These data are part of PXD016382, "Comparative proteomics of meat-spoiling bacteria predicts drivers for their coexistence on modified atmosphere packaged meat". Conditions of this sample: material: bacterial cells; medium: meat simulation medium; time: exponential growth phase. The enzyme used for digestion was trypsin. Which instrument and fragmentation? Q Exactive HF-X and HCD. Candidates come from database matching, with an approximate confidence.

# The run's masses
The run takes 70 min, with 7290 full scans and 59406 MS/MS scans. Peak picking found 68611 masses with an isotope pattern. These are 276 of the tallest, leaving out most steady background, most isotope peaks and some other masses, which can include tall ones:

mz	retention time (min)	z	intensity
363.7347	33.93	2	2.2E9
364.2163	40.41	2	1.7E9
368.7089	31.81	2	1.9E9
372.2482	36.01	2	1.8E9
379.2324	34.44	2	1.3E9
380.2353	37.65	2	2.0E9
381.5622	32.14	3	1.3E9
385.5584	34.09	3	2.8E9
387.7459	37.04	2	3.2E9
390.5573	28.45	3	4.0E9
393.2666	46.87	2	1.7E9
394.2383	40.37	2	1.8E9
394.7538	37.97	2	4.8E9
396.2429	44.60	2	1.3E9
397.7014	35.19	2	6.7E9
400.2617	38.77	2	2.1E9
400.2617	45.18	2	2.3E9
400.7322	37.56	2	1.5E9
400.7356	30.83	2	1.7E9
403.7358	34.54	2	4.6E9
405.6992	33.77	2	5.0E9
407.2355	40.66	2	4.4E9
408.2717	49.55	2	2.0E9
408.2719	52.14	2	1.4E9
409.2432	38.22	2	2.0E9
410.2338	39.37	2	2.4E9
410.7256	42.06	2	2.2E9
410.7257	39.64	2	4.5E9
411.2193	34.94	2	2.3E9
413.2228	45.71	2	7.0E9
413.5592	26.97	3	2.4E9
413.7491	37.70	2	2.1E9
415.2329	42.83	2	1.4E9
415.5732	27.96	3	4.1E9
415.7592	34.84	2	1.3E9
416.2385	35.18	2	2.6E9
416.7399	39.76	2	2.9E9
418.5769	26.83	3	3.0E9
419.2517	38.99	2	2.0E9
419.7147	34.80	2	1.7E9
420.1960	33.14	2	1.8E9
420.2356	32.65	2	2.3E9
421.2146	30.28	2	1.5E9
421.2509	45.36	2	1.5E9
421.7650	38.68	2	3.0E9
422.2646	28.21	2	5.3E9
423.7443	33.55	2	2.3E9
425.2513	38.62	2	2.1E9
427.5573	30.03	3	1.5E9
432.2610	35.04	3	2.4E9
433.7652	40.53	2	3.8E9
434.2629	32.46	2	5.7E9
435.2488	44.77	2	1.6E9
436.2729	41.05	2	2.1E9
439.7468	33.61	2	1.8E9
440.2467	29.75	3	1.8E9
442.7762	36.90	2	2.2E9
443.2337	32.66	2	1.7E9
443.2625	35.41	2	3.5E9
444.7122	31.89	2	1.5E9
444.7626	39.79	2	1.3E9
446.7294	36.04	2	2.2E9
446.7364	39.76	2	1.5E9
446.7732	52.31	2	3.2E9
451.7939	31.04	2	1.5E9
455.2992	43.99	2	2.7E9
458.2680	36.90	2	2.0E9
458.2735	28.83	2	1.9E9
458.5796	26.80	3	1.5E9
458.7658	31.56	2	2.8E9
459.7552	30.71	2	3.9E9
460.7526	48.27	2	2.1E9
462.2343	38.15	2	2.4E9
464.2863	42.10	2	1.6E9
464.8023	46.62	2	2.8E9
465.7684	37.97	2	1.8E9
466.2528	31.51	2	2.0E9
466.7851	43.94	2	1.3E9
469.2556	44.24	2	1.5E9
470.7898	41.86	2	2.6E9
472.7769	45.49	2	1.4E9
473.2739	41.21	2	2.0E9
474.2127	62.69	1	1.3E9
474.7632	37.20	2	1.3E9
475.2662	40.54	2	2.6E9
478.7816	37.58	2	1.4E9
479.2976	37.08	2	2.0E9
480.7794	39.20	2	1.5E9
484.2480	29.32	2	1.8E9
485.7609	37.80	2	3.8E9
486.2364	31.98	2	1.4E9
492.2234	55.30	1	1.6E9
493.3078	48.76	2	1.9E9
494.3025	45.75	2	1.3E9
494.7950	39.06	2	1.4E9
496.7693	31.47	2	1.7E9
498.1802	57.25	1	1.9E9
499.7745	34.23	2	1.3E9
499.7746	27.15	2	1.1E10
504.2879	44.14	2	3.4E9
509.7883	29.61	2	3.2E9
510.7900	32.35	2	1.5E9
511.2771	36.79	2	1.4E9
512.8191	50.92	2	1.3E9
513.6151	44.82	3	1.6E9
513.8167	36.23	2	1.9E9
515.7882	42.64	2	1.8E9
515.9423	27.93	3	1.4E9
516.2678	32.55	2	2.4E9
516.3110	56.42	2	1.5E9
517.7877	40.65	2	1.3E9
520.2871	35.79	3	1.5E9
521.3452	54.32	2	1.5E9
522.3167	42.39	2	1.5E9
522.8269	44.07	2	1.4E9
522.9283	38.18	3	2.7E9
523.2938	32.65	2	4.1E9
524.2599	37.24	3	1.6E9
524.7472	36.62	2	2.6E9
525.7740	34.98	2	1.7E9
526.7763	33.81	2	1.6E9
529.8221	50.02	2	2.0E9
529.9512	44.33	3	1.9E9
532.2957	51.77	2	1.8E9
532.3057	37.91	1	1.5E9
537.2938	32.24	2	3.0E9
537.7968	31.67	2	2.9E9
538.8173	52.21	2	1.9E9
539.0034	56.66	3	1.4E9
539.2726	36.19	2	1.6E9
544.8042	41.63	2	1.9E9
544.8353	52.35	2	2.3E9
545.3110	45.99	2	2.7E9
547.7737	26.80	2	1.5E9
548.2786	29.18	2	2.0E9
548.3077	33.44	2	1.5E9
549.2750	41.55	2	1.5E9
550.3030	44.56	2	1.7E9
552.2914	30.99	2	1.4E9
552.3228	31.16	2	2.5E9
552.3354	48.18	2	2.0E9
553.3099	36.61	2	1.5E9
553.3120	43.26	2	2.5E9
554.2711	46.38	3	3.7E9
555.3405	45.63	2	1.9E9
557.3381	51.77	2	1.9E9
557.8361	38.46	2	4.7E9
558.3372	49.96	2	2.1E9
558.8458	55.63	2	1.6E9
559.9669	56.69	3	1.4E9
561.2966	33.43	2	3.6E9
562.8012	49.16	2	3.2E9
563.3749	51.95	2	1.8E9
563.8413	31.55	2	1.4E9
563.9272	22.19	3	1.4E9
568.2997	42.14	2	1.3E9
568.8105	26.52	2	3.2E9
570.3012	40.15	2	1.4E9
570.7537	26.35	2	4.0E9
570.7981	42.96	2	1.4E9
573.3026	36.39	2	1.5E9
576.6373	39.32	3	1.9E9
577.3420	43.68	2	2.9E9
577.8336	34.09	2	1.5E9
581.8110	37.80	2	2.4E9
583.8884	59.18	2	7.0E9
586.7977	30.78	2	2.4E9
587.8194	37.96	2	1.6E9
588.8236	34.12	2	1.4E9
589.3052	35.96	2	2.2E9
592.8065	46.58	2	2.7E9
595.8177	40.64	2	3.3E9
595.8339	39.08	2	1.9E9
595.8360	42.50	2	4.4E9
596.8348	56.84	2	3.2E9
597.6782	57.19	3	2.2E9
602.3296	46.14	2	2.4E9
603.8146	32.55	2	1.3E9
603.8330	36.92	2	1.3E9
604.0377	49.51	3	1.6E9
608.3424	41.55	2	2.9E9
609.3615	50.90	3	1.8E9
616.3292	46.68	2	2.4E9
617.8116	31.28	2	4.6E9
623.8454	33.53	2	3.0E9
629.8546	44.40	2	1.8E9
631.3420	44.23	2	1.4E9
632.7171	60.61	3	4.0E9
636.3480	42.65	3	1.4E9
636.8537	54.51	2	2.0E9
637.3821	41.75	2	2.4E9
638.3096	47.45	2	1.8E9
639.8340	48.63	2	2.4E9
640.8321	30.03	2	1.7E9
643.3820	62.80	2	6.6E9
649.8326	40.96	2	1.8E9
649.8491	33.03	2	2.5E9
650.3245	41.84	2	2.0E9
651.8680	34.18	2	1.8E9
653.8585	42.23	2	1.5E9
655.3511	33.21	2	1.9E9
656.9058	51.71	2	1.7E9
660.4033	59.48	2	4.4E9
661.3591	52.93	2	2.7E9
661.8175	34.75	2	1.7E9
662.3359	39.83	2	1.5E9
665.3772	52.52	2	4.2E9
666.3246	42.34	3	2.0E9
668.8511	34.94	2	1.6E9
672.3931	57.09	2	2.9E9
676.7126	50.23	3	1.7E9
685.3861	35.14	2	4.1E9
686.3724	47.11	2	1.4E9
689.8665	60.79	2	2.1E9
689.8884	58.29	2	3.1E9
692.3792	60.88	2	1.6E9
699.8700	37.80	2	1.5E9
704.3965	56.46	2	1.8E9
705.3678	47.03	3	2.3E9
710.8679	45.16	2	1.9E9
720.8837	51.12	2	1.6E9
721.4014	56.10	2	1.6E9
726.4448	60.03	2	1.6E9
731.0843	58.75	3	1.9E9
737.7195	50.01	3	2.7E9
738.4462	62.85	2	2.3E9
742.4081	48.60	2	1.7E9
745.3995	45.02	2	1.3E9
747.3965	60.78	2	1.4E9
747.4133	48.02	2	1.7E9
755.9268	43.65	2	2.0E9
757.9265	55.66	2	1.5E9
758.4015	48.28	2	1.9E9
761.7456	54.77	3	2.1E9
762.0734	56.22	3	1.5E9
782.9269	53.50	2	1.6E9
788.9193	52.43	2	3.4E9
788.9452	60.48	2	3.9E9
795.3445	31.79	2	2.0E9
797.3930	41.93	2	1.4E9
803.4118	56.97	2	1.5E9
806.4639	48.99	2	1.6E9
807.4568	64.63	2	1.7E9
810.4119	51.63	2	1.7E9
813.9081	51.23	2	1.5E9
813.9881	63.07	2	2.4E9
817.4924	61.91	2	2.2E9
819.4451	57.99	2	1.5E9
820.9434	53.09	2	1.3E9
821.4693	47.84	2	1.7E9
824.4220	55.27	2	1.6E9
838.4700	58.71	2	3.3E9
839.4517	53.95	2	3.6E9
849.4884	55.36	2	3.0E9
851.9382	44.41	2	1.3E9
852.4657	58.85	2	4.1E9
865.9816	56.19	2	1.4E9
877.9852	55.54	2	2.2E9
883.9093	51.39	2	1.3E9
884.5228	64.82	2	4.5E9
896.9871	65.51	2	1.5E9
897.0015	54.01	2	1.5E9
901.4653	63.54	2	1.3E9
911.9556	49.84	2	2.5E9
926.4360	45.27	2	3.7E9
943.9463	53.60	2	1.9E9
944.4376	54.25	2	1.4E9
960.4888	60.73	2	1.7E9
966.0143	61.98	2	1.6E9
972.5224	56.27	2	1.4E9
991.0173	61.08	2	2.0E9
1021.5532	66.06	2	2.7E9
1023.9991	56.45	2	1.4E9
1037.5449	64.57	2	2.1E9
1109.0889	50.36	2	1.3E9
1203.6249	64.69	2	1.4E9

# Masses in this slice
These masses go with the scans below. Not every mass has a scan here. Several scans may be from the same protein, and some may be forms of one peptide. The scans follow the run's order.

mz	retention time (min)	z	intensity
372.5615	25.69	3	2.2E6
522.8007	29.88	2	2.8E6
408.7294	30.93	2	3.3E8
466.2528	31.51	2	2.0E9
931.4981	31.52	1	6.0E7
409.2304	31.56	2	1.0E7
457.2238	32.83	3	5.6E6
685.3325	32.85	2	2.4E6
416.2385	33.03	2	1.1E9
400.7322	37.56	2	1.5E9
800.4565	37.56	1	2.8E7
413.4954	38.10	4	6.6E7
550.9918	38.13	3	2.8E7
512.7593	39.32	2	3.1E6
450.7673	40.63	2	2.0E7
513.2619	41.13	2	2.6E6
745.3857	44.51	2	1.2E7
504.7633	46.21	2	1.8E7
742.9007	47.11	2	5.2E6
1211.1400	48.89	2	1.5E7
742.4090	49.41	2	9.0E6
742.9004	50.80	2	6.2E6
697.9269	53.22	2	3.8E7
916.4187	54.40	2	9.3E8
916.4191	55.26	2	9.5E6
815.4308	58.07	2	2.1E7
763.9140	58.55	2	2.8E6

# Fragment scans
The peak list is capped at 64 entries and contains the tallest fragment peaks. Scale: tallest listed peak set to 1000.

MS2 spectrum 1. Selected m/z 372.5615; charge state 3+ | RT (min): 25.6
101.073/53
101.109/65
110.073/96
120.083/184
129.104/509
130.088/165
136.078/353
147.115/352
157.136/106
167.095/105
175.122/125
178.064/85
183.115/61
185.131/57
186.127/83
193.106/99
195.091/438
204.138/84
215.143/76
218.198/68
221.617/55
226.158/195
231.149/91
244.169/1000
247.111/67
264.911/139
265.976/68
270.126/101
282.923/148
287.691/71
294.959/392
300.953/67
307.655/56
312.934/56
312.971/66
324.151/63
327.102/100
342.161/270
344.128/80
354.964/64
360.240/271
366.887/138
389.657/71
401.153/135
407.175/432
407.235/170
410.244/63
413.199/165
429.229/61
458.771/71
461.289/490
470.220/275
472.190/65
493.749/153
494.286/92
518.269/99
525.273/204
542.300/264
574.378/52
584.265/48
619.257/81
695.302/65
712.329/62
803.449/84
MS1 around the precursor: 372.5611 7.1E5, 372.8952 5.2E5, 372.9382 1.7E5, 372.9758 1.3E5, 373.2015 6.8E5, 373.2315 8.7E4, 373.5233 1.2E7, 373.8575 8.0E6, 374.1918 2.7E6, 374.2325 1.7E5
Assignments: y(1) = 175.122, y(3) = 360.240, y(4) = 461.289, y(4)²⁺ = 231.149, y(5) = 574.378, y(5)²⁺ = 287.691, y(7) = 803.449, y(8)²⁺ = 458.771, y(9)²⁺ = 494.286, b(5) = 542.300, b(8)²⁺ = 407.235, b(2)-NH3 = 183.115, b(4)-NH3 = 410.244, b(5)-NH3 = 525.273, a(1) = 101.109, precursor-NH3³⁺ = 366.887
Leading candidate: KALNDLTGKR, probability 99%

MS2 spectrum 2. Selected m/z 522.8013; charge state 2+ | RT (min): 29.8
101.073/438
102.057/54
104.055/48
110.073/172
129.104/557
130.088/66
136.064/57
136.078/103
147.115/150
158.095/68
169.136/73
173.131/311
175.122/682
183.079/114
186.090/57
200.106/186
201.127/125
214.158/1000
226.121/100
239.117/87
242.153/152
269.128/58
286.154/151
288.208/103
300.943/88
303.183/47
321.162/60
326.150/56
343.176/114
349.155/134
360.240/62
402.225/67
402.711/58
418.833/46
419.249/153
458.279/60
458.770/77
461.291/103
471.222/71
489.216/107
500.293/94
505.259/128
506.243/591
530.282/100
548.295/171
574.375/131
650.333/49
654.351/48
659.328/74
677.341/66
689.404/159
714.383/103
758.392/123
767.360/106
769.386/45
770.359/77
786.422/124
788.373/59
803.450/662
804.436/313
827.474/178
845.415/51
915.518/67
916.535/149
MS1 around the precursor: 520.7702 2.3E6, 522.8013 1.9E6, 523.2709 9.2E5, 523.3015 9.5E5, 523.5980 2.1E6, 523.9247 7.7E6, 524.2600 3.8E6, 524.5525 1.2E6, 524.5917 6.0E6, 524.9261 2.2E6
Against scan 1, the neutral mass is about 71.07 Da lighter. Shared peaks include that scan's y(1), y(3), y(4), y(5), y(7) and y(8)²⁺. Shifted by that mass: scan 1's b(5) to 471.222 (b(4) here).
Assignments: y(1) = 175.122, y(3) = 360.240, y(4) = 461.291, y(5) = 574.375, y(6) = 689.404, y(7) = 803.450, y(7)²⁺ = 402.225, y(8) = 916.535, y(8)²⁺ = 458.770, b(2) = 242.153, b(4) = 471.222, y(1)-NH3 = 158.095, y(7)-NH3 = 786.422, a(1) = 101.073, a(2) = 214.158
Leading candidate: (+57.02)-ALNDLTGKR, probability 85%

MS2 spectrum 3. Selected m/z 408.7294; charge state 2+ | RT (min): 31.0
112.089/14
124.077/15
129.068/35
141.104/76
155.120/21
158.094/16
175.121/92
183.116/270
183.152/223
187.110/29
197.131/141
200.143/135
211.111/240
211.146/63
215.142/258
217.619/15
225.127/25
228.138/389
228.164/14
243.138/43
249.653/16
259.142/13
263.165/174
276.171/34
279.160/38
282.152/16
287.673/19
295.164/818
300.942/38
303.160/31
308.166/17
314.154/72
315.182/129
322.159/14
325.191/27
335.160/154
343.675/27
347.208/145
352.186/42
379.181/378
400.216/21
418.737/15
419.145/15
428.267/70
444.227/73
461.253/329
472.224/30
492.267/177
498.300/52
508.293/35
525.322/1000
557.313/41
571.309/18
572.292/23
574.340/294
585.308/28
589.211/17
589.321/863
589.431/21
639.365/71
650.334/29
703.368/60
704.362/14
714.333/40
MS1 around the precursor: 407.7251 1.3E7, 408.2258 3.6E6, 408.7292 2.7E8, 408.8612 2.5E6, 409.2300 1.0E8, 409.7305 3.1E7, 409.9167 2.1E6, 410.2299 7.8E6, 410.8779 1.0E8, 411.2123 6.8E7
Assignments: y(1) = 175.121, y(2) = 322.159, y(3) = 379.181, y(4) = 492.267, y(5) = 589.321, y(5)²⁺ = 295.164, y(6) = 703.368, y(6)²⁺ = 352.186, b(2) = 228.138, b(3) = 325.191, y(1)-NH3 = 158.094, y(3)-CH4SO = 315.182, y(4)-CH4SO = 428.267, y(5)-CH4SO = 525.322, y(5)-NH3 = 572.292, y(5)-CH4SO²⁺ = 263.165, y(6)-CH4SO = 639.365, y(6)-NH3²⁺ = 343.675, b(2)-NH3 = 211.111, b(3)-NH3 = 308.166, a(2) = 200.143, precursor-NH3²⁺ = 400.216, internal PI-CO = 183.152, internal PI = 211.146, immonium R-NH3 = 112.089
Leading candidate: INPIGM(+15.99)R, probability 99%

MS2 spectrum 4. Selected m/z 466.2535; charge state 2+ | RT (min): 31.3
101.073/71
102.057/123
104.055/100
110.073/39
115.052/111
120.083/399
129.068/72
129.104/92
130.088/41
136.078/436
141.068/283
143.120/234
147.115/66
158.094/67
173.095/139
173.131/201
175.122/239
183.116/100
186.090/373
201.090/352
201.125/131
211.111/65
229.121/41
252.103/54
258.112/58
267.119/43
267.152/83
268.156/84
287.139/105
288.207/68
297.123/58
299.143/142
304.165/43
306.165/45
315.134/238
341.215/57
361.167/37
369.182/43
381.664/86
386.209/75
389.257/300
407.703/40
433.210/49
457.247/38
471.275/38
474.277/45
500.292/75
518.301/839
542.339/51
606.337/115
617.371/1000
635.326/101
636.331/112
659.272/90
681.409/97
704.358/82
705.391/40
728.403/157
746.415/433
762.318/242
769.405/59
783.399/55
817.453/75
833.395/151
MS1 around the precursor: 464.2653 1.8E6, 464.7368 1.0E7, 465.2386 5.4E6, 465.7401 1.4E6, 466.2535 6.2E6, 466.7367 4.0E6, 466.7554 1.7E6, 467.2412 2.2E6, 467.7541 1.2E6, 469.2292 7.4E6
Assignments: y(1) = 175.122, y(2) = 288.207, y(3) = 389.257, y(4) = 518.301, y(5) = 617.371, y(6) = 746.415, y(7) = 817.453, b(2) = 115.052, b(3) = 186.090, b(4) = 315.134, y(4)-H2O = 500.292, y(6)-H2O = 728.403, b(4)-H2O = 297.123, a(3) = 158.094, a(4) = 287.139, precursor-H2O²⁺ = 457.247, internal GA-CO = 101.073, internal GA = 129.068, internal AE-CO = 173.095, internal AE = 201.090, internal EV-CO = 201.125, internal EV-H2O = 211.111, internal EV = 229.121, internal GAE = 258.112, immonium E = 102.057
Leading candidate: GGAEVETLR, probability 99%

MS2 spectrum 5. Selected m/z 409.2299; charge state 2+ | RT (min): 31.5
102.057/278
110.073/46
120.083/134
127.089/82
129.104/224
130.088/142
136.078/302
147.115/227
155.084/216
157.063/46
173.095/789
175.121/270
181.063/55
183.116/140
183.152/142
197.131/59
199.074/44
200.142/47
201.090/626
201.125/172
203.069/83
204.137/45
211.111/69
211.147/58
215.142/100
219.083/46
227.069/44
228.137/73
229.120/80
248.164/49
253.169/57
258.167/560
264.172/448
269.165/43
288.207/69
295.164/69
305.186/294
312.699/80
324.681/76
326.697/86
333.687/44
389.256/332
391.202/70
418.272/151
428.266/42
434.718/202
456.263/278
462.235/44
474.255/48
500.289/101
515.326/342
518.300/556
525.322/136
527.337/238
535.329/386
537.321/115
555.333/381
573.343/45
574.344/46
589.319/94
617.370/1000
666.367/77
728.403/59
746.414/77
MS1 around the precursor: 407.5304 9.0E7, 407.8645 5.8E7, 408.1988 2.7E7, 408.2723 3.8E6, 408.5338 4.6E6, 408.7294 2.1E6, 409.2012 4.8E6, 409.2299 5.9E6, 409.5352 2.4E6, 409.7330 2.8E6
Against scan 4, this peptide measures about 114.05 Da lighter. The peaks in common include scan 4's y(1), y(2), y(3), y(4), y(5) and y(6). Shifted by that mass: that scan's b(4) to 201.090 (b(2) here).
Assignments: y(1) = 175.121, y(2) = 288.207, y(3) = 389.256, y(4) = 518.300, y(5) = 617.370, y(6) = 746.414, b(2) = 201.090, y(4)-H2O = 500.289, y(6)-H2O = 728.403, a(2) = 173.095, immonium E = 102.057
Leading candidate: AEVETLR, probability 99%

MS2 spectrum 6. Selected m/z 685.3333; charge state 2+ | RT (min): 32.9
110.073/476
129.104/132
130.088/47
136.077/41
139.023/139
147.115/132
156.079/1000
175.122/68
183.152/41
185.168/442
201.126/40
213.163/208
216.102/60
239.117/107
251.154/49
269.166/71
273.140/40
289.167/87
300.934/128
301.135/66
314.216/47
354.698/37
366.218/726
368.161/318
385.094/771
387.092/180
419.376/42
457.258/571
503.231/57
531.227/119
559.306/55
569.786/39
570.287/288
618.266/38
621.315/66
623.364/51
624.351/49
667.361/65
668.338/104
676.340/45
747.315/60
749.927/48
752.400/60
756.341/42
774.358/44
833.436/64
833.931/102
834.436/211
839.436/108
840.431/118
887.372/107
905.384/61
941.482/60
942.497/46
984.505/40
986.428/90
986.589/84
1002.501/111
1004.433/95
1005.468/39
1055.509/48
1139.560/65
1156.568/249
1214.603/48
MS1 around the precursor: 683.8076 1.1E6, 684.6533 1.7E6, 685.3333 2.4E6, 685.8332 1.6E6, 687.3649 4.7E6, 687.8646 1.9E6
Assignments: y(1) = 156.079, y(2) = 269.166, y(3) = 366.218, y(6) = 623.364, y(7) = 752.400, y(8) = 839.436, y(9) = 1002.501, y(10) = 1139.560, y(10)²⁺ = 570.287, b(3) = 368.161, b(4) = 531.227, b(5) = 618.266, b(8) = 905.384, b(9) = 1004.433, y(2)-H2O = 251.154, b(8)-H2O = 887.372, b(9)-H2O = 986.428, a(4) = 503.231, immonium H = 110.073, immonium Y = 136.077
Leading candidate: TEHYSEGTVPLH, probability 99%

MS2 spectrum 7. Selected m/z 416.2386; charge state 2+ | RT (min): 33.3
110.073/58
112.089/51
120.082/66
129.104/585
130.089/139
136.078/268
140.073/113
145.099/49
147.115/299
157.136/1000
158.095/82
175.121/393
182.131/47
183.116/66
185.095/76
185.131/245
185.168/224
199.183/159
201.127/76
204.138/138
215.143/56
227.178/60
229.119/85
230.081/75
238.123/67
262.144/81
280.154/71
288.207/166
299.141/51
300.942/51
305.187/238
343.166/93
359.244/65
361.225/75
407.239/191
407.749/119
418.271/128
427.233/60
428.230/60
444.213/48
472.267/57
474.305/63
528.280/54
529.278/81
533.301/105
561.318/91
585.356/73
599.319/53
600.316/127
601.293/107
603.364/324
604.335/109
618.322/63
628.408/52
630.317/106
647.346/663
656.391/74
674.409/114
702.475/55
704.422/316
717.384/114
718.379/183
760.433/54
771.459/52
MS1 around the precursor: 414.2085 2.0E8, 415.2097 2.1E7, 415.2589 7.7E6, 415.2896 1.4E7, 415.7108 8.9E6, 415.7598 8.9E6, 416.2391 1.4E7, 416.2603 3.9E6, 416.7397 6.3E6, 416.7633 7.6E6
Assignments: y(1) = 147.115, y(2) = 204.138, y(3) = 305.187, y(4) = 418.271, y(5) = 533.301, y(6) = 647.346, y(7) = 760.433, b(2) = 185.131, y(1)-H2O = 129.104, y(1)-NH3 = 130.089, y(4)-NH3²⁺ = 201.127, y(6)-NH3 = 630.317, a(2) = 157.136, internal LND = 343.166, internal NDLT = 444.213
Leading candidate: ALNDLTGK, probability 99%

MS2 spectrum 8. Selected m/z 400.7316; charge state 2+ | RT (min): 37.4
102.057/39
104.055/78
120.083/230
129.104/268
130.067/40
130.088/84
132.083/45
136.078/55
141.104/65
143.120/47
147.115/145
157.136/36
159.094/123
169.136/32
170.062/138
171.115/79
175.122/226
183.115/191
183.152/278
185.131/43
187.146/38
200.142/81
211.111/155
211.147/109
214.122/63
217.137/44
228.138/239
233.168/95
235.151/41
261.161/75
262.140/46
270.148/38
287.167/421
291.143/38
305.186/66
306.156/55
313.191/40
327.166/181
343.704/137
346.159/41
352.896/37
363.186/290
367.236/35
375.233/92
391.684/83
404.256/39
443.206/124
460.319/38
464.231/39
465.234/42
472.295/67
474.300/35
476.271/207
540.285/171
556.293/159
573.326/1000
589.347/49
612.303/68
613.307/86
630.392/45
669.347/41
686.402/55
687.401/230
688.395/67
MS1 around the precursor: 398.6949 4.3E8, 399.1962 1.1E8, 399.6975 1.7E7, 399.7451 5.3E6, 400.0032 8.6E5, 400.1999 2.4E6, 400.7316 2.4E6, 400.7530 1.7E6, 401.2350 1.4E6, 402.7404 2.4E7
Against scan 3, the neutral mass is about 16.00 Da lighter. Recurring here: scan 3's b(2) and y(1). Shifted by that mass, divided by the ion's charge: scan 3's y(3) to 363.186, y(4) to 476.271, y(5) to 573.326, y(5)²⁺ to 287.167.
Assignments: y(1) = 175.122, y(3) = 363.186, y(4) = 476.271, y(5) = 573.326, y(5)²⁺ = 287.167, b(2) = 228.138, y(3)-NH3 = 346.159, y(5)-NH3 = 556.293, b(2)-NH3 = 211.111, a(2) = 200.142, internal IG-CO = 143.120, internal IG = 171.115, internal PI-CO = 183.152, internal PI = 211.147, immonium M = 104.055
Leading candidate: INPIGMR, probability 95%

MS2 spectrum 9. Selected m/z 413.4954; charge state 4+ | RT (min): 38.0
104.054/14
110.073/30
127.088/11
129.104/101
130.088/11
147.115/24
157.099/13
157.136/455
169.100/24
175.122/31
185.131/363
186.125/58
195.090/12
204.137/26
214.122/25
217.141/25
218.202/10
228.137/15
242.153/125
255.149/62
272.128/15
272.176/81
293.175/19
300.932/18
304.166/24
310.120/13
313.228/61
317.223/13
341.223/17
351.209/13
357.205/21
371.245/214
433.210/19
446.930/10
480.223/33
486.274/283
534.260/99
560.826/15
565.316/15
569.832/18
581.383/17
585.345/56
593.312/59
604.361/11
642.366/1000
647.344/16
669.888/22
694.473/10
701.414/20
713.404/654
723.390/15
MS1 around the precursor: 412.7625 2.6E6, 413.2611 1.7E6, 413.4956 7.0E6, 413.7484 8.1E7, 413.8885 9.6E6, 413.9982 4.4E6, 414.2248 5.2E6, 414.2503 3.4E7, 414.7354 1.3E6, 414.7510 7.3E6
Assignments: y(1) = 147.115, y(2) = 204.137, y(3) = 317.223, y(6) = 604.361, y(7) = 701.414, y(7)²⁺ = 351.209, y(11)²⁺ = 569.832, y(13)²⁺ = 669.888, y(13)³⁺ = 446.930, b(2) = 214.122, y(1)-H2O = 129.104, y(1)-NH3 = 130.088, y(11)-H2O²⁺ = 560.826, a(2) = 186.125, immonium M = 104.054, immonium H = 110.073
Leading candidate: VNVSIHTAKPGMVIGK, probability 90%
Probably mixed in: IAGVDVPR [z=2] - y(1) = 175.122, b(2) = 185.131, b(3) = 242.153, y(2) = 272.176, b(4) = 341.223, y(3) = 371.245, y(4) = 486.274, y(5) = 585.345, y(6) = 642.366, y(7) = 713.404

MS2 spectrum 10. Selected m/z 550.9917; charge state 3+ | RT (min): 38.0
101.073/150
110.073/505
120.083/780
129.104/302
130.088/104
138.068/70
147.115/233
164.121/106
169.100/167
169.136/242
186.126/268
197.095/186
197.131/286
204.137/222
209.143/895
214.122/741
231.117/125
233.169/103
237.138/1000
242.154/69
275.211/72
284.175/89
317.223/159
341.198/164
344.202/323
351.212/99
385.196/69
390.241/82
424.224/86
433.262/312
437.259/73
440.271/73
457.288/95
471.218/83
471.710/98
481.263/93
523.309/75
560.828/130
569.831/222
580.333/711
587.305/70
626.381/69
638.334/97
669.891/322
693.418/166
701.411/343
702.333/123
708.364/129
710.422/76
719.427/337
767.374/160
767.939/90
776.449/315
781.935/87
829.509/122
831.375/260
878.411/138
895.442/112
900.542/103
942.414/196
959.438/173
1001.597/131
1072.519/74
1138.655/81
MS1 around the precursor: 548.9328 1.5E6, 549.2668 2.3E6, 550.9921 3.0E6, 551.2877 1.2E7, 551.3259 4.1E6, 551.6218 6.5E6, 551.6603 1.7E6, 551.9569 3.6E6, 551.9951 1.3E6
The same neutral mass as scan 9, at another charge and at about the same time. The peaks in common include that scan's b(2), y(1), y(2), y(3), y(7), y(7)²⁺, y(11)²⁺ and y(13)²⁺.
Assignments: y(1) = 147.115, y(2) = 204.137, y(3) = 317.223, y(7) = 701.411, y(7)²⁺ = 351.212, y(8) = 829.509, y(9) = 900.542, y(10) = 1001.597, y(11) = 1138.655, y(11)²⁺ = 569.831, y(12)²⁺ = 626.381, y(13)²⁺ = 669.891, y(14)²⁺ = 719.427, y(15)²⁺ = 776.449, b(2) = 214.122, y(1)-H2O = 129.104, y(1)-NH3 = 130.088, y(11)-H2O²⁺ = 560.828, y(14)-H2O²⁺ = 710.422, y(15)-NH3²⁺ = 767.939, b(2)-NH3 = 197.095, a(2) = 186.126, internal PGMV = 385.196, internal VSIH = 437.259, immonium H = 110.073
Leading candidate: VNVSIHTAKPGMVIGK, probability 99%
Probably mixed in: HVPVFIQEDM(+15.99)VGHK [z=3] - b(2) = 237.138, y(2) = 284.175, y(3) = 341.198, b(4) = 433.262, y(4) = 440.271, b(5) = 580.333, y(5) = 587.305, b(6) = 693.418, y(6) = 702.333, y(7) = 831.375, y(8) = 959.438, y(9) = 1072.519

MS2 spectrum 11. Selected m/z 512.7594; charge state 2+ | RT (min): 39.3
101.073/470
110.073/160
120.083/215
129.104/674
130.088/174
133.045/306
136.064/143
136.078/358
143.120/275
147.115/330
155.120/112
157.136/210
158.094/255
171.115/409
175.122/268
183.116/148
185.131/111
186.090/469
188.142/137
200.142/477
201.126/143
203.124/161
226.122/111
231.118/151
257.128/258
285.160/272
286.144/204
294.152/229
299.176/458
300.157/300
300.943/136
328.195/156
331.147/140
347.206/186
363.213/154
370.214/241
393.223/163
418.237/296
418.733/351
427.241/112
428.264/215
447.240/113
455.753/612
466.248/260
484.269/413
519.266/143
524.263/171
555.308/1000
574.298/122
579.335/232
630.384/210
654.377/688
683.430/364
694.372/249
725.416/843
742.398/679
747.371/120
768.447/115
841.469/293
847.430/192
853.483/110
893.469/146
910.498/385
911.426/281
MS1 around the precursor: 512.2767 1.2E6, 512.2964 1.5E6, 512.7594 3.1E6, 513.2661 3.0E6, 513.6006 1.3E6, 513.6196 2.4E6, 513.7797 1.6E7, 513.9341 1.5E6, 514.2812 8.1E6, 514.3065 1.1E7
Assignments: y(1) = 147.115, y(2) = 294.152, y(3) = 393.223, y(4) = 524.263, y(6) = 694.372, y(8) = 911.426, b(2) = 171.115, b(3) = 331.147, y(1)-H2O = 129.104, y(1)-NH3 = 130.088, y(8)-CH4SO = 847.430, a(2) = 143.120, immonium C(cam) = 133.045
Leading candidate: LGC(+57.02)GLMVM(+15.99)K, probability 90%

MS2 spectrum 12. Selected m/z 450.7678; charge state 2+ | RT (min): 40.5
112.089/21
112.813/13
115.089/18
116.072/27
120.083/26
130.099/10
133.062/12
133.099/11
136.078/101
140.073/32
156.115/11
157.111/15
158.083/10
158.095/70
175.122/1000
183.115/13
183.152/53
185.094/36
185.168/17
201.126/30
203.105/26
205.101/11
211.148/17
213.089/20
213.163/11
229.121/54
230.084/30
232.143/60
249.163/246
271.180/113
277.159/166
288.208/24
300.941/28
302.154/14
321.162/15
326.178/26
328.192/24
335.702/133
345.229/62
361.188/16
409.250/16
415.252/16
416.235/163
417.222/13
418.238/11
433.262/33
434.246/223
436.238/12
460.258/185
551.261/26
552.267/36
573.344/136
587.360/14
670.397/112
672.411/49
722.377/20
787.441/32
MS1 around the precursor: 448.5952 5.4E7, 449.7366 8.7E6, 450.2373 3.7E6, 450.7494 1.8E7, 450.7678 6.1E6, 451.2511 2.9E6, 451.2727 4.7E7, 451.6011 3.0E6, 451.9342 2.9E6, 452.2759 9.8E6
Assignments: y(1) = 175.122, y(2) = 232.143, y(3) = 361.188, y(4) = 460.258, y(5) = 573.344, y(6) = 672.411, y(7) = 787.441, b(2) = 229.121, b(3) = 328.192, y(1)-H2O = 157.111, y(1)-NH3 = 158.095, a(2) = 201.126, internal VI-CO = 185.168, internal VI = 213.163, immonium R-NH3 = 112.089
Leading candidate: LDVIVEGR, probability 99%

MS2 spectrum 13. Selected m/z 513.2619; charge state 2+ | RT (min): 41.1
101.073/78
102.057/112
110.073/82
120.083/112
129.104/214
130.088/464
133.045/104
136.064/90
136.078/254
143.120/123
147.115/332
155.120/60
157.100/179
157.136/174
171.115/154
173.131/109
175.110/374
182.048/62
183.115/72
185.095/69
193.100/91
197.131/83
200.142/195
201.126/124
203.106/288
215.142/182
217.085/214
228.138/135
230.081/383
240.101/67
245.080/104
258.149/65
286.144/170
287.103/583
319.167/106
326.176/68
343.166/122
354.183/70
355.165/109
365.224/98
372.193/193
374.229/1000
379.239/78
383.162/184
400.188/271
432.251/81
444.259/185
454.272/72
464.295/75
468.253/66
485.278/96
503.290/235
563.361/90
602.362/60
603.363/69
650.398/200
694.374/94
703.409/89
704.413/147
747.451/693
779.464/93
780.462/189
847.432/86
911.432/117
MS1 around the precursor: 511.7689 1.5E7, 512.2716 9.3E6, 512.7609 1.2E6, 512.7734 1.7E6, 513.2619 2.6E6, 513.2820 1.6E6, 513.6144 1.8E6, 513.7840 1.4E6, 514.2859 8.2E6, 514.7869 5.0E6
Assignments: y(1) = 147.115, y(6) = 694.374, y(8) = 911.432, b(2) = 171.115, y(1)-NH3 = 130.088, a(2) = 143.120
Leading candidate: LGC(+57.02)GLM(+15.99)VMK via the M+1 peak, probability 25% or LGC(+57.02)GLMVM(+15.99)K via the M+1 peak, probability 15%
Too few site-determining ions to place the modification firmly.

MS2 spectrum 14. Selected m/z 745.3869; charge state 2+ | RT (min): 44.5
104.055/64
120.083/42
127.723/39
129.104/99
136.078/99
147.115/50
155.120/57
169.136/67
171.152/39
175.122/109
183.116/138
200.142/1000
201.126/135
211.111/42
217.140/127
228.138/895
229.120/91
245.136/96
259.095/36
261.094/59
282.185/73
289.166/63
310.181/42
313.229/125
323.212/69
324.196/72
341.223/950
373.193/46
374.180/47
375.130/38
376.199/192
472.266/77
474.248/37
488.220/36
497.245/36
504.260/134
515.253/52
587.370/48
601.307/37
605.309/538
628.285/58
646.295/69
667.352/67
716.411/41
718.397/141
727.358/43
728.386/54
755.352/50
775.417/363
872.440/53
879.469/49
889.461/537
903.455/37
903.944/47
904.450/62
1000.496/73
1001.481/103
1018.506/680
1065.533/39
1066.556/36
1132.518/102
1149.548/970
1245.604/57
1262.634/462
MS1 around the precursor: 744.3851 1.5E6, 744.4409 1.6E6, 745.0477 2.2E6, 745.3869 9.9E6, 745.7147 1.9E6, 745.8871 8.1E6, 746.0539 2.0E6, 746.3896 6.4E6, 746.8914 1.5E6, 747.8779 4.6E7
Assignments: y(1) = 175.122, y(2) = 289.166, y(3) = 376.199, y(4) = 504.260, y(5) = 605.309, y(6) = 718.397, y(7) = 775.417, y(8) = 889.461, y(9) = 1018.506, y(10) = 1149.548, y(11) = 1262.634, b(2) = 228.138, b(3) = 341.223, b(4) = 472.266, b(5) = 601.307, y(8)-NH3 = 872.440, y(9)-H2O = 1000.496, y(9)-NH3 = 1001.481, y(10)-NH3 = 1132.518, y(11)-NH3 = 1245.604, b(2)-NH3 = 211.111, b(3)-H2O = 323.212, b(3)-NH3 = 324.196, b(7)-NH3 = 755.352, a(2) = 200.142, a(3) = 313.229, internal LM-CO = 217.140, internal LM = 245.136, internal ME = 261.094, internal LME = 374.180, immonium M = 104.055
Leading candidate: NLLMENGITQSNR, probability 99%

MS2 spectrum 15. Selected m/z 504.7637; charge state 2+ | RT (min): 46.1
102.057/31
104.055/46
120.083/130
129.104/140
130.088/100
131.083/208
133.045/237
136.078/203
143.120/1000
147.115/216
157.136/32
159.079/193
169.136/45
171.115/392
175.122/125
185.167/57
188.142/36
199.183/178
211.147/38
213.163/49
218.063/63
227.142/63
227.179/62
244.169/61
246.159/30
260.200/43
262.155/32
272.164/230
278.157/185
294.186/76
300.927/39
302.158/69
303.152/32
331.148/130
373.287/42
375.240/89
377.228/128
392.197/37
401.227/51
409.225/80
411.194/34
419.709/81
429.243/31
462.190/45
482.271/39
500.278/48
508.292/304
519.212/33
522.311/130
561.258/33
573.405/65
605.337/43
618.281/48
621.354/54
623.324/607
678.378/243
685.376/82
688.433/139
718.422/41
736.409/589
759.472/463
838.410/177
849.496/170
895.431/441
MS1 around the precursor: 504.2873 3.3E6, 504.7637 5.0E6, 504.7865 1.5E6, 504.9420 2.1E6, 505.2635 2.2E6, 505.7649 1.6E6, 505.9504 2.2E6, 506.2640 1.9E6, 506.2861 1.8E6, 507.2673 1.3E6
Compared with scan 11, the neutral mass is about 15.99 Da lighter. Recurring here: scan 11's b(2), b(3) and y(1). Shifted by that mass: that scan's y(2) to 278.157, y(3) to 377.228, y(6) to 678.378, y(8) to 895.431.
Assignments: y(1) = 147.115, y(2) = 278.157, y(3) = 377.228, y(5) = 621.354, y(6) = 678.378, y(7) = 838.410, y(7)²⁺ = 419.709, y(8) = 895.431, b(2) = 171.115, b(3) = 331.148, y(1)-H2O = 129.104, y(1)-NH3 = 130.088, y(7)-NH3²⁺ = 411.194, a(2) = 143.120, a(3) = 303.152, internal GLM = 302.158, internal GLMV = 401.227, internal C(+57.02)GLM = 462.190, immonium M = 104.055, immonium C(cam) = 133.045
Leading candidate: LGC(+57.02)GLMVMK, probability 99%
Probably mixed in: SAIIDVYAR [z=2] - b(2) = 159.079, y(1) = 175.122, y(2) = 246.159, b(3) = 272.164, y(3) = 409.225, b(5) = 500.278, y(4) = 508.292, y(5) = 623.324, y(6) = 736.409, y(7) = 849.496

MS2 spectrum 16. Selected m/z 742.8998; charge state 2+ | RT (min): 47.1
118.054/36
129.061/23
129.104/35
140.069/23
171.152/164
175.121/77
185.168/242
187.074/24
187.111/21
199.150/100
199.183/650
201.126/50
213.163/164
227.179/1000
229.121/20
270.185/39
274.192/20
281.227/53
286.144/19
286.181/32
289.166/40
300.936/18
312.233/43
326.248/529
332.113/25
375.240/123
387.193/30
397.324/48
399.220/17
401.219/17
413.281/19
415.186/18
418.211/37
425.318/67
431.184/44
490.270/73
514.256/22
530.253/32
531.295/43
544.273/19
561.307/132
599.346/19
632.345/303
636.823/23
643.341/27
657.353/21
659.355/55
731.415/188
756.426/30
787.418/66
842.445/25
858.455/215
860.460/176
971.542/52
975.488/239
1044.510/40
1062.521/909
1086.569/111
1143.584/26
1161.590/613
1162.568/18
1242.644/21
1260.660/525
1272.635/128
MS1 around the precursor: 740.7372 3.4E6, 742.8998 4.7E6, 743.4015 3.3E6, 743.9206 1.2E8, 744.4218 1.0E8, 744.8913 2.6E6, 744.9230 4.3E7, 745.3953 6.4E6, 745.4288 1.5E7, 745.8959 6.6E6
Assignments: y(1) = 175.121, y(2) = 289.166, y(3) = 418.211, y(4) = 531.295, y(5) = 659.355, y(6) = 787.418, y(7) = 858.455, y(8) = 971.542, y(9) = 1086.569, y(11) = 1272.635, y(11)²⁺ = 636.823, b(2) = 213.163, b(3) = 270.185, b(5) = 514.256, a(2) = 185.168
Leading candidate: LVGEN(+0.98)IAQQLENR, probability 99%

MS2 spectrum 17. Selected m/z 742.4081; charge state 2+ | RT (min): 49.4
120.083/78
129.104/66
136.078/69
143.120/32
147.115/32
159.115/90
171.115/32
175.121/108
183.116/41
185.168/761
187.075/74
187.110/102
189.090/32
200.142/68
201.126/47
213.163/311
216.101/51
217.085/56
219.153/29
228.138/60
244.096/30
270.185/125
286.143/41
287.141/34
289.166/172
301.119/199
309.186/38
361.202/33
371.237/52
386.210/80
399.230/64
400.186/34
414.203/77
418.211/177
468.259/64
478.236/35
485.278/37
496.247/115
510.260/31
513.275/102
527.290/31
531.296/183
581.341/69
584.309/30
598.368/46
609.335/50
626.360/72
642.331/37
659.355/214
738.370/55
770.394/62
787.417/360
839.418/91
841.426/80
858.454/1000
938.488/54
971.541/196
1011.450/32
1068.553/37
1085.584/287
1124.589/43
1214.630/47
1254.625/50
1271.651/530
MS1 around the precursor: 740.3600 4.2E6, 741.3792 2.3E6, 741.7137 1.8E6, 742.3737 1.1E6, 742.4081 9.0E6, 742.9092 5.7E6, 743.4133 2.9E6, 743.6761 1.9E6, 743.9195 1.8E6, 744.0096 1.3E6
Relative to scan 16, the neutral mass is about 0.98 Da lighter. Recurring here: that scan's y(1), y(2), y(3), y(4), y(5), y(6), y(7) and y(8). Moved by the same mass: scan 16's b(5) to 513.275, y(9) to 1085.584, y(11) to 1271.651.
Assignments: y(1) = 175.121, y(2) = 289.166, y(3) = 418.211, y(4) = 531.296, y(5) = 659.355, y(6) = 787.417, y(7) = 858.454, y(8) = 971.541, y(9) = 1085.584, y(10) = 1214.630, y(11) = 1271.651, b(2) = 213.163, b(3) = 270.185, b(4) = 399.230, b(5) = 513.275, b(6) = 626.360, y(5)-NH3 = 642.331, y(6)-NH3 = 770.394, y(7)-NH3 = 841.426, y(9)-NH3 = 1068.553, y(11)-NH3 = 1254.625, b(5)-NH3 = 496.247, b(6)-NH3 = 609.335, a(2) = 185.168, a(4) = 371.237, a(5) = 485.278, a(6) = 598.368, internal GE = 187.075, internal NI-CO = 200.142, internal EN-CO = 216.101, internal NI = 228.138, internal EN = 244.096, internal VGE = 286.143, internal GEN = 301.119, internal VGEN = 400.186, internal GENI = 414.203
Leading candidate: LVGENIAQQLENR, probability 99%

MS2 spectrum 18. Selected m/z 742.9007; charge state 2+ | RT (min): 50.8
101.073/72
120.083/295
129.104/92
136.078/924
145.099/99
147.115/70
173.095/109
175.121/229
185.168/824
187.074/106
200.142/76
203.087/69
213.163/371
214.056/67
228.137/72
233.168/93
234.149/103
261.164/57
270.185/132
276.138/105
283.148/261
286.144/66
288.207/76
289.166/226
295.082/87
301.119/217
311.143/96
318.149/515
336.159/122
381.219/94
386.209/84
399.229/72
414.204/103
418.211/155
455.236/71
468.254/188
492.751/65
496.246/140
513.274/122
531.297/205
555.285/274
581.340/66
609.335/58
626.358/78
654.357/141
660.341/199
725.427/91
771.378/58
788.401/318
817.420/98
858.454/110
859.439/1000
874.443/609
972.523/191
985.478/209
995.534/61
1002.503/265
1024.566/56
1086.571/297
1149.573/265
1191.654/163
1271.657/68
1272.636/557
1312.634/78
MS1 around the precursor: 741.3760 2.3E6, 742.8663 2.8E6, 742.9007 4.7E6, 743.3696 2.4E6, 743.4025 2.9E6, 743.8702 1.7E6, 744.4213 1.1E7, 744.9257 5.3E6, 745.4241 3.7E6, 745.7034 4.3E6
Same precursor as scan 16, but 4 min later. A modification may sit on another residue here, which would move the fragments between the two sites. Recurring here: scan 16's b(2), b(3), y(1), y(2), y(3), y(4), y(9) and y(11).
Assignments: y(1) = 175.121, y(2) = 289.166, y(3) = 418.211, y(4) = 531.297, y(5) = 660.341, y(6) = 788.401, y(7) = 859.439, y(8) = 972.523, y(9) = 1086.571, y(11) = 1272.636, b(2) = 213.163, b(3) = 270.185, b(4) = 399.229, b(5) = 513.274, b(6) = 626.358, y(6)-NH3 = 771.378, b(4)-H2O = 381.219, b(5)-NH3 = 496.246, b(6)-NH3 = 609.335, a(2) = 185.168, internal GE = 187.074, internal NI-CO = 200.142, internal NI = 228.137, internal VGE = 286.144, internal GEN = 301.119, internal GENI = 414.204, immonium Q = 101.073
Leading candidate: LVGENIAQQ(+0.98)LENR, probability 98%

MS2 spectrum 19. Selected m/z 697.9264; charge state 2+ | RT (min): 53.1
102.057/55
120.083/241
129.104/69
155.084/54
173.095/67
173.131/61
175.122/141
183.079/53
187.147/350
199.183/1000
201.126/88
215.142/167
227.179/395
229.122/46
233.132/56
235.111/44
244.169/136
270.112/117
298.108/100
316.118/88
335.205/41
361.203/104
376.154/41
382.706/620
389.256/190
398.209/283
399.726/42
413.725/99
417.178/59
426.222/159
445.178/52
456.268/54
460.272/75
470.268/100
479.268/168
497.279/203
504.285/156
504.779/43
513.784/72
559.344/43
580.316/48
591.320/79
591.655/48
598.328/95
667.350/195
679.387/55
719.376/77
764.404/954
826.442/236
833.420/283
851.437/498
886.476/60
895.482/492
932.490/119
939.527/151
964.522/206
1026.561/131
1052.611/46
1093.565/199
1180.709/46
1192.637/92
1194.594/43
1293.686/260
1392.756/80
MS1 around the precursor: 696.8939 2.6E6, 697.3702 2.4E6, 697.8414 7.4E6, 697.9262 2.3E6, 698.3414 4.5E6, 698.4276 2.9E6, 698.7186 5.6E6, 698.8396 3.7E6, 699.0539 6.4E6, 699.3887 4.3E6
Assignments: y(2) = 244.169, y(12) = 1180.709, b(2) = 215.142, b(9) = 826.442, b(10) = 939.527, b(11) = 1052.611, y(1)-H2O = 129.104, a(2) = 187.147, immonium E = 102.057
Leading candidate: TISAGPGEIILVPK, probability 90%
Probably mixed in: EADFVNC(+57.02)VVWR [z=2] - y(1) = 175.122, b(3) = 316.118, y(2) = 361.203, y(3) = 460.272, y(4) = 559.344, y(5) = 719.376, y(6) = 833.420, y(7) = 932.490, y(9) = 1194.594

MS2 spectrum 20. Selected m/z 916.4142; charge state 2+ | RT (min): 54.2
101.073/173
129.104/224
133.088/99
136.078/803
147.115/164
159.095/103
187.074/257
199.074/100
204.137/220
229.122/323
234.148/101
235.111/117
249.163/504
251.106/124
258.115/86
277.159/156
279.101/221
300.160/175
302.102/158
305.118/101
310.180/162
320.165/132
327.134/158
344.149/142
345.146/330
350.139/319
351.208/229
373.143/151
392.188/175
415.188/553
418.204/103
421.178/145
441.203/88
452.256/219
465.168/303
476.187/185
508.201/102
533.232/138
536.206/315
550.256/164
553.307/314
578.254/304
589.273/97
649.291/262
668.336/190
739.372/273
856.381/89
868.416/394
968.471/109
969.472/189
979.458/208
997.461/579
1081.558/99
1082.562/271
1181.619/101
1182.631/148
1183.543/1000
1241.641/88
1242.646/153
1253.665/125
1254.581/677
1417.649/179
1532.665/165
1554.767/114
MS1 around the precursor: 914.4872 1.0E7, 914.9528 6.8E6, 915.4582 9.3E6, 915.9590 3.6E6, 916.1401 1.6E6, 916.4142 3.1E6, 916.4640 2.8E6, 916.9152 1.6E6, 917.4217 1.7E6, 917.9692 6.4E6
Assignments: y(1) = 147.115, y(2) = 204.137, y(3) = 351.208, y(4) = 452.256, y(5) = 553.307, y(6) = 668.336, y(7) = 739.372, y(8) = 868.416, y(9) = 997.461, y(10) = 1183.543, y(11) = 1254.581, y(12) = 1417.649, y(13) = 1532.665, b(2) = 187.074, b(3) = 300.160, b(4) = 415.188, b(5) = 578.254, b(6) = 649.291, y(1)-H2O = 129.104, y(9)-H2O = 979.458, a(5) = 550.256, internal DI = 229.122, internal YA = 235.111, internal DY-CO = 251.106, internal DY = 279.101, internal DID = 344.149, internal DYA = 350.139, internal IDY = 392.188, immonium Y = 136.078, immonium W = 159.095
Leading candidate: ADIDYAWEEADTTFGK, probability 99%

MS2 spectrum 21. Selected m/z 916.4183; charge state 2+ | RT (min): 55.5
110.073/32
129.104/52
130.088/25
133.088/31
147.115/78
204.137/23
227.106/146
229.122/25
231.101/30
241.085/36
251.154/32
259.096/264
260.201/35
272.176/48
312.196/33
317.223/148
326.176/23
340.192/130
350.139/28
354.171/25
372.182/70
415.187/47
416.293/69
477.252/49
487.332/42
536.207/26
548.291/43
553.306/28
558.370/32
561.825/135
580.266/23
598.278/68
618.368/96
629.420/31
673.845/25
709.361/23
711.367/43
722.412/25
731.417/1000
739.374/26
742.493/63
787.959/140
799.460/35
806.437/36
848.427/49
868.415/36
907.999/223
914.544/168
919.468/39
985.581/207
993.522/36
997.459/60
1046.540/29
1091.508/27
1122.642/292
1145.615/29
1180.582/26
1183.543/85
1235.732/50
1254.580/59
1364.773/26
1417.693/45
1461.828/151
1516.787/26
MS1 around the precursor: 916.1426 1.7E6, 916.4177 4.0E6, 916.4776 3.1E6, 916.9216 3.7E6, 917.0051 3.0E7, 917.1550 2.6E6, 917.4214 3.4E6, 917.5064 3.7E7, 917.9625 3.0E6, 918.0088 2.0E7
The same precursor as scan 20. Recurring here: that scan's y(1), y(2), y(5), y(7), y(8), y(9), y(10) and y(11).
Assignments: y(1) = 147.115, y(2) = 204.137, y(5) = 553.306, y(7) = 739.374, y(8) = 868.415, y(9) = 997.459, y(10) = 1183.543, y(11) = 1254.580, b(4) = 415.187, y(1)-H2O = 129.104, y(1)-NH3 = 130.088
Leading candidate: ADIDYAWEEADTTFGK, probability 90%
Probably mixed in: EEIPEIHAGDIAAAVGLK [z=2] - b(2) = 259.096, y(2) = 260.201, y(3) = 317.223, b(3) = 372.182, y(4) = 416.293, y(5) = 487.332, y(6) = 558.370, b(5) = 598.278, b(6) = 711.367, y(8) = 742.493, b(7) = 848.427, y(10) = 914.544, b(8) = 919.468, y(11) = 985.581, b(10) = 1091.508, y(12) = 1122.642, y(13) = 1235.732, y(14) = 1364.773, y(15) = 1461.828, b(15) = 1516.787

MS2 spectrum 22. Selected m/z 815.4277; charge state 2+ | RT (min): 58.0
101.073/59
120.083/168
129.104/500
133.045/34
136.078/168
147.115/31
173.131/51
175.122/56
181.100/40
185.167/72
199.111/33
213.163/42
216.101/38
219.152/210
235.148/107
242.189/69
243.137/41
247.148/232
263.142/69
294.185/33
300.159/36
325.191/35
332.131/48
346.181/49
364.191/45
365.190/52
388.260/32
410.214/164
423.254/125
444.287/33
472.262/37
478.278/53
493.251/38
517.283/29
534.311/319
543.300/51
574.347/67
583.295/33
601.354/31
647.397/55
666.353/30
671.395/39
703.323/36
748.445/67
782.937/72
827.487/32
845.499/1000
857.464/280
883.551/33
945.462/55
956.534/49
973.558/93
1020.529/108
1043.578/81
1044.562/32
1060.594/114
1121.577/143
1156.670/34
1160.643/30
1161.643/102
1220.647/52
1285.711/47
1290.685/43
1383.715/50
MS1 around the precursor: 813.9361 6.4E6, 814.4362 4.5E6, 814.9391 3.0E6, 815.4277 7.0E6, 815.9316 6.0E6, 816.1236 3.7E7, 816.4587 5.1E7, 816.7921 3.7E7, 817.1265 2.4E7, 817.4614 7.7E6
Assignments: y(1) = 147.115, y(3) = 388.260, y(4) = 574.347, y(7) = 857.464, y(8) = 1020.529, y(9) = 1121.577, y(10) = 1220.647, y(11) = 1383.715, b(2) = 247.148, b(3) = 410.214, y(1)-H2O = 129.104, a(2) = 219.152, internal YVT-H2O = 346.181, internal YVT = 364.191, internal PADWL = 583.295, immonium Q = 101.073, immonium F = 120.083, immonium Y = 136.078
Leading candidate: FVYVTYPADWLQK, probability 99%
Probably mixed in: VLKPGGLFAC(+57.02)LETSQPTLPVYR [z=3] - y(1) = 175.122, b(2) = 213.163, y(4) = 534.311, y(5) = 647.397, y(6) = 748.445, y(7) = 845.499, b(9) = 883.551, y(8) = 973.558, y(9) = 1060.594, b(11) = 1156.670, y(10) = 1161.643, b(12) = 1285.711, y(11) = 1290.685

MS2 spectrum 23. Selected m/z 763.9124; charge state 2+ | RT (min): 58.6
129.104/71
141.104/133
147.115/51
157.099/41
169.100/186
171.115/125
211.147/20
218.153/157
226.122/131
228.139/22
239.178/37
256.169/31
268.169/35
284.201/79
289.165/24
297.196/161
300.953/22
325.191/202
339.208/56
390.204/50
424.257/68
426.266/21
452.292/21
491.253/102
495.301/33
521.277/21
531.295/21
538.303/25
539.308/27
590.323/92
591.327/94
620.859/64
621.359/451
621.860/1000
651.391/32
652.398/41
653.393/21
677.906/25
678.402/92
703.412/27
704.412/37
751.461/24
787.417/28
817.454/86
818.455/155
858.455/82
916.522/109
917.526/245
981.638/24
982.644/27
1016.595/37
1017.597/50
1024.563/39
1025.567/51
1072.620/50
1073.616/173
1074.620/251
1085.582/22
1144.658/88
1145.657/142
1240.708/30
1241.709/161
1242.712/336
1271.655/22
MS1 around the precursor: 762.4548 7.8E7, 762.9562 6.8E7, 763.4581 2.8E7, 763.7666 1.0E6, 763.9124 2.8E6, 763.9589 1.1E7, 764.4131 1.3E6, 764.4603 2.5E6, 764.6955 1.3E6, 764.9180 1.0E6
Assignments: y(2) = 289.165, y(4) = 531.295, y(6) = 787.417, y(7) = 858.455, y(9) = 1085.582, y(11) = 1271.655, b(1) = 157.099, b(2) = 256.169, a(1) = 129.104
Leading candidate: (+43.01)-LVGENIAQQLENR, probability 40%

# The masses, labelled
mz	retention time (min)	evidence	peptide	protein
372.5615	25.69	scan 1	KALNDLTGKR	rpsC
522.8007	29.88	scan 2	(+57.02)-ALNDLTGKR	rpsC
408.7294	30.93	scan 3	INPIGM(+15.99)R	rpsC
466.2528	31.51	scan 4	GGAEVETLR	rpsC
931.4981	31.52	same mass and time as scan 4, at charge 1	GGAEVETLR	rpsC
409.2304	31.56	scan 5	AEVETLR	rpsC
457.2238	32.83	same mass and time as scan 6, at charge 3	TEHYSEGTVPLH	rpsC
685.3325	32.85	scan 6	TEHYSEGTVPLH	rpsC
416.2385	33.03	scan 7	ALNDLTGK	rpsC
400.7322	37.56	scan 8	INPIGMR	rpsC
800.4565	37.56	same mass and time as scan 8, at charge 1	INPIGMR	rpsC
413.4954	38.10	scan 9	VNVSIHTAKPGMVIGK	rpsC
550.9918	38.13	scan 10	VNVSIHTAKPGMVIGK	rpsC
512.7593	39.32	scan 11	LGC(+57.02)GLMVM(+15.99)K	eutQ
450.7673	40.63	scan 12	LDVIVEGR	eutQ
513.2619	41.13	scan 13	LGC(+57.02)GLM(+15.99)VMK via the M+1 peak (only a guess)	eutQ, if the peptide is right
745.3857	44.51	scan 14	NLLMENGITQSNR	eutQ
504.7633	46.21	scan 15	LGC(+57.02)GLMVMK	eutQ
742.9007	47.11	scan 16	LVGEN(+0.98)IAQQLENR	rpsC
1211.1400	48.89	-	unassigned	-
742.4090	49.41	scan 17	LVGENIAQQLENR	rpsC
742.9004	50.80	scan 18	LVGENIAQQ(+0.98)LENR	rpsC
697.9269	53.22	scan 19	TISAGPGEIILVPK	eutQ
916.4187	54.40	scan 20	ADIDYAWEEADTTFGK	rpsC
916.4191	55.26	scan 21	ADIDYAWEEADTTFGK	rpsC
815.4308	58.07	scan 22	FVYVTYPADWLQK	eutQ
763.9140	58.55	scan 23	(+43.01)-LVGENIAQQLENR (only a guess)	rpsC, if the peptide is right

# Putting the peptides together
- Scans 1, 2, 3, 4, 5, 6, 7, 8, 9, 10, 16, 17, 18, 20 and 21: 10 peptides of Small ribosomal subunit protein uS3 (rpsC, A0A1D2KUI7). These scans cover residues 5-11, 63-97, 114-126, 164-175 and 179-194 of its 220 residues. Scan 23 may belong here too.
- Scans 11, 12, 14, 15, 19 and 22: 5 peptides of Ethanolamine utilization protein EutQ (eutQ, A0A1D2KQP0). These scans cover residues 15-27, 73-81, 102-123 and 137-149 of its 149 residues. Scan 13 may belong here too.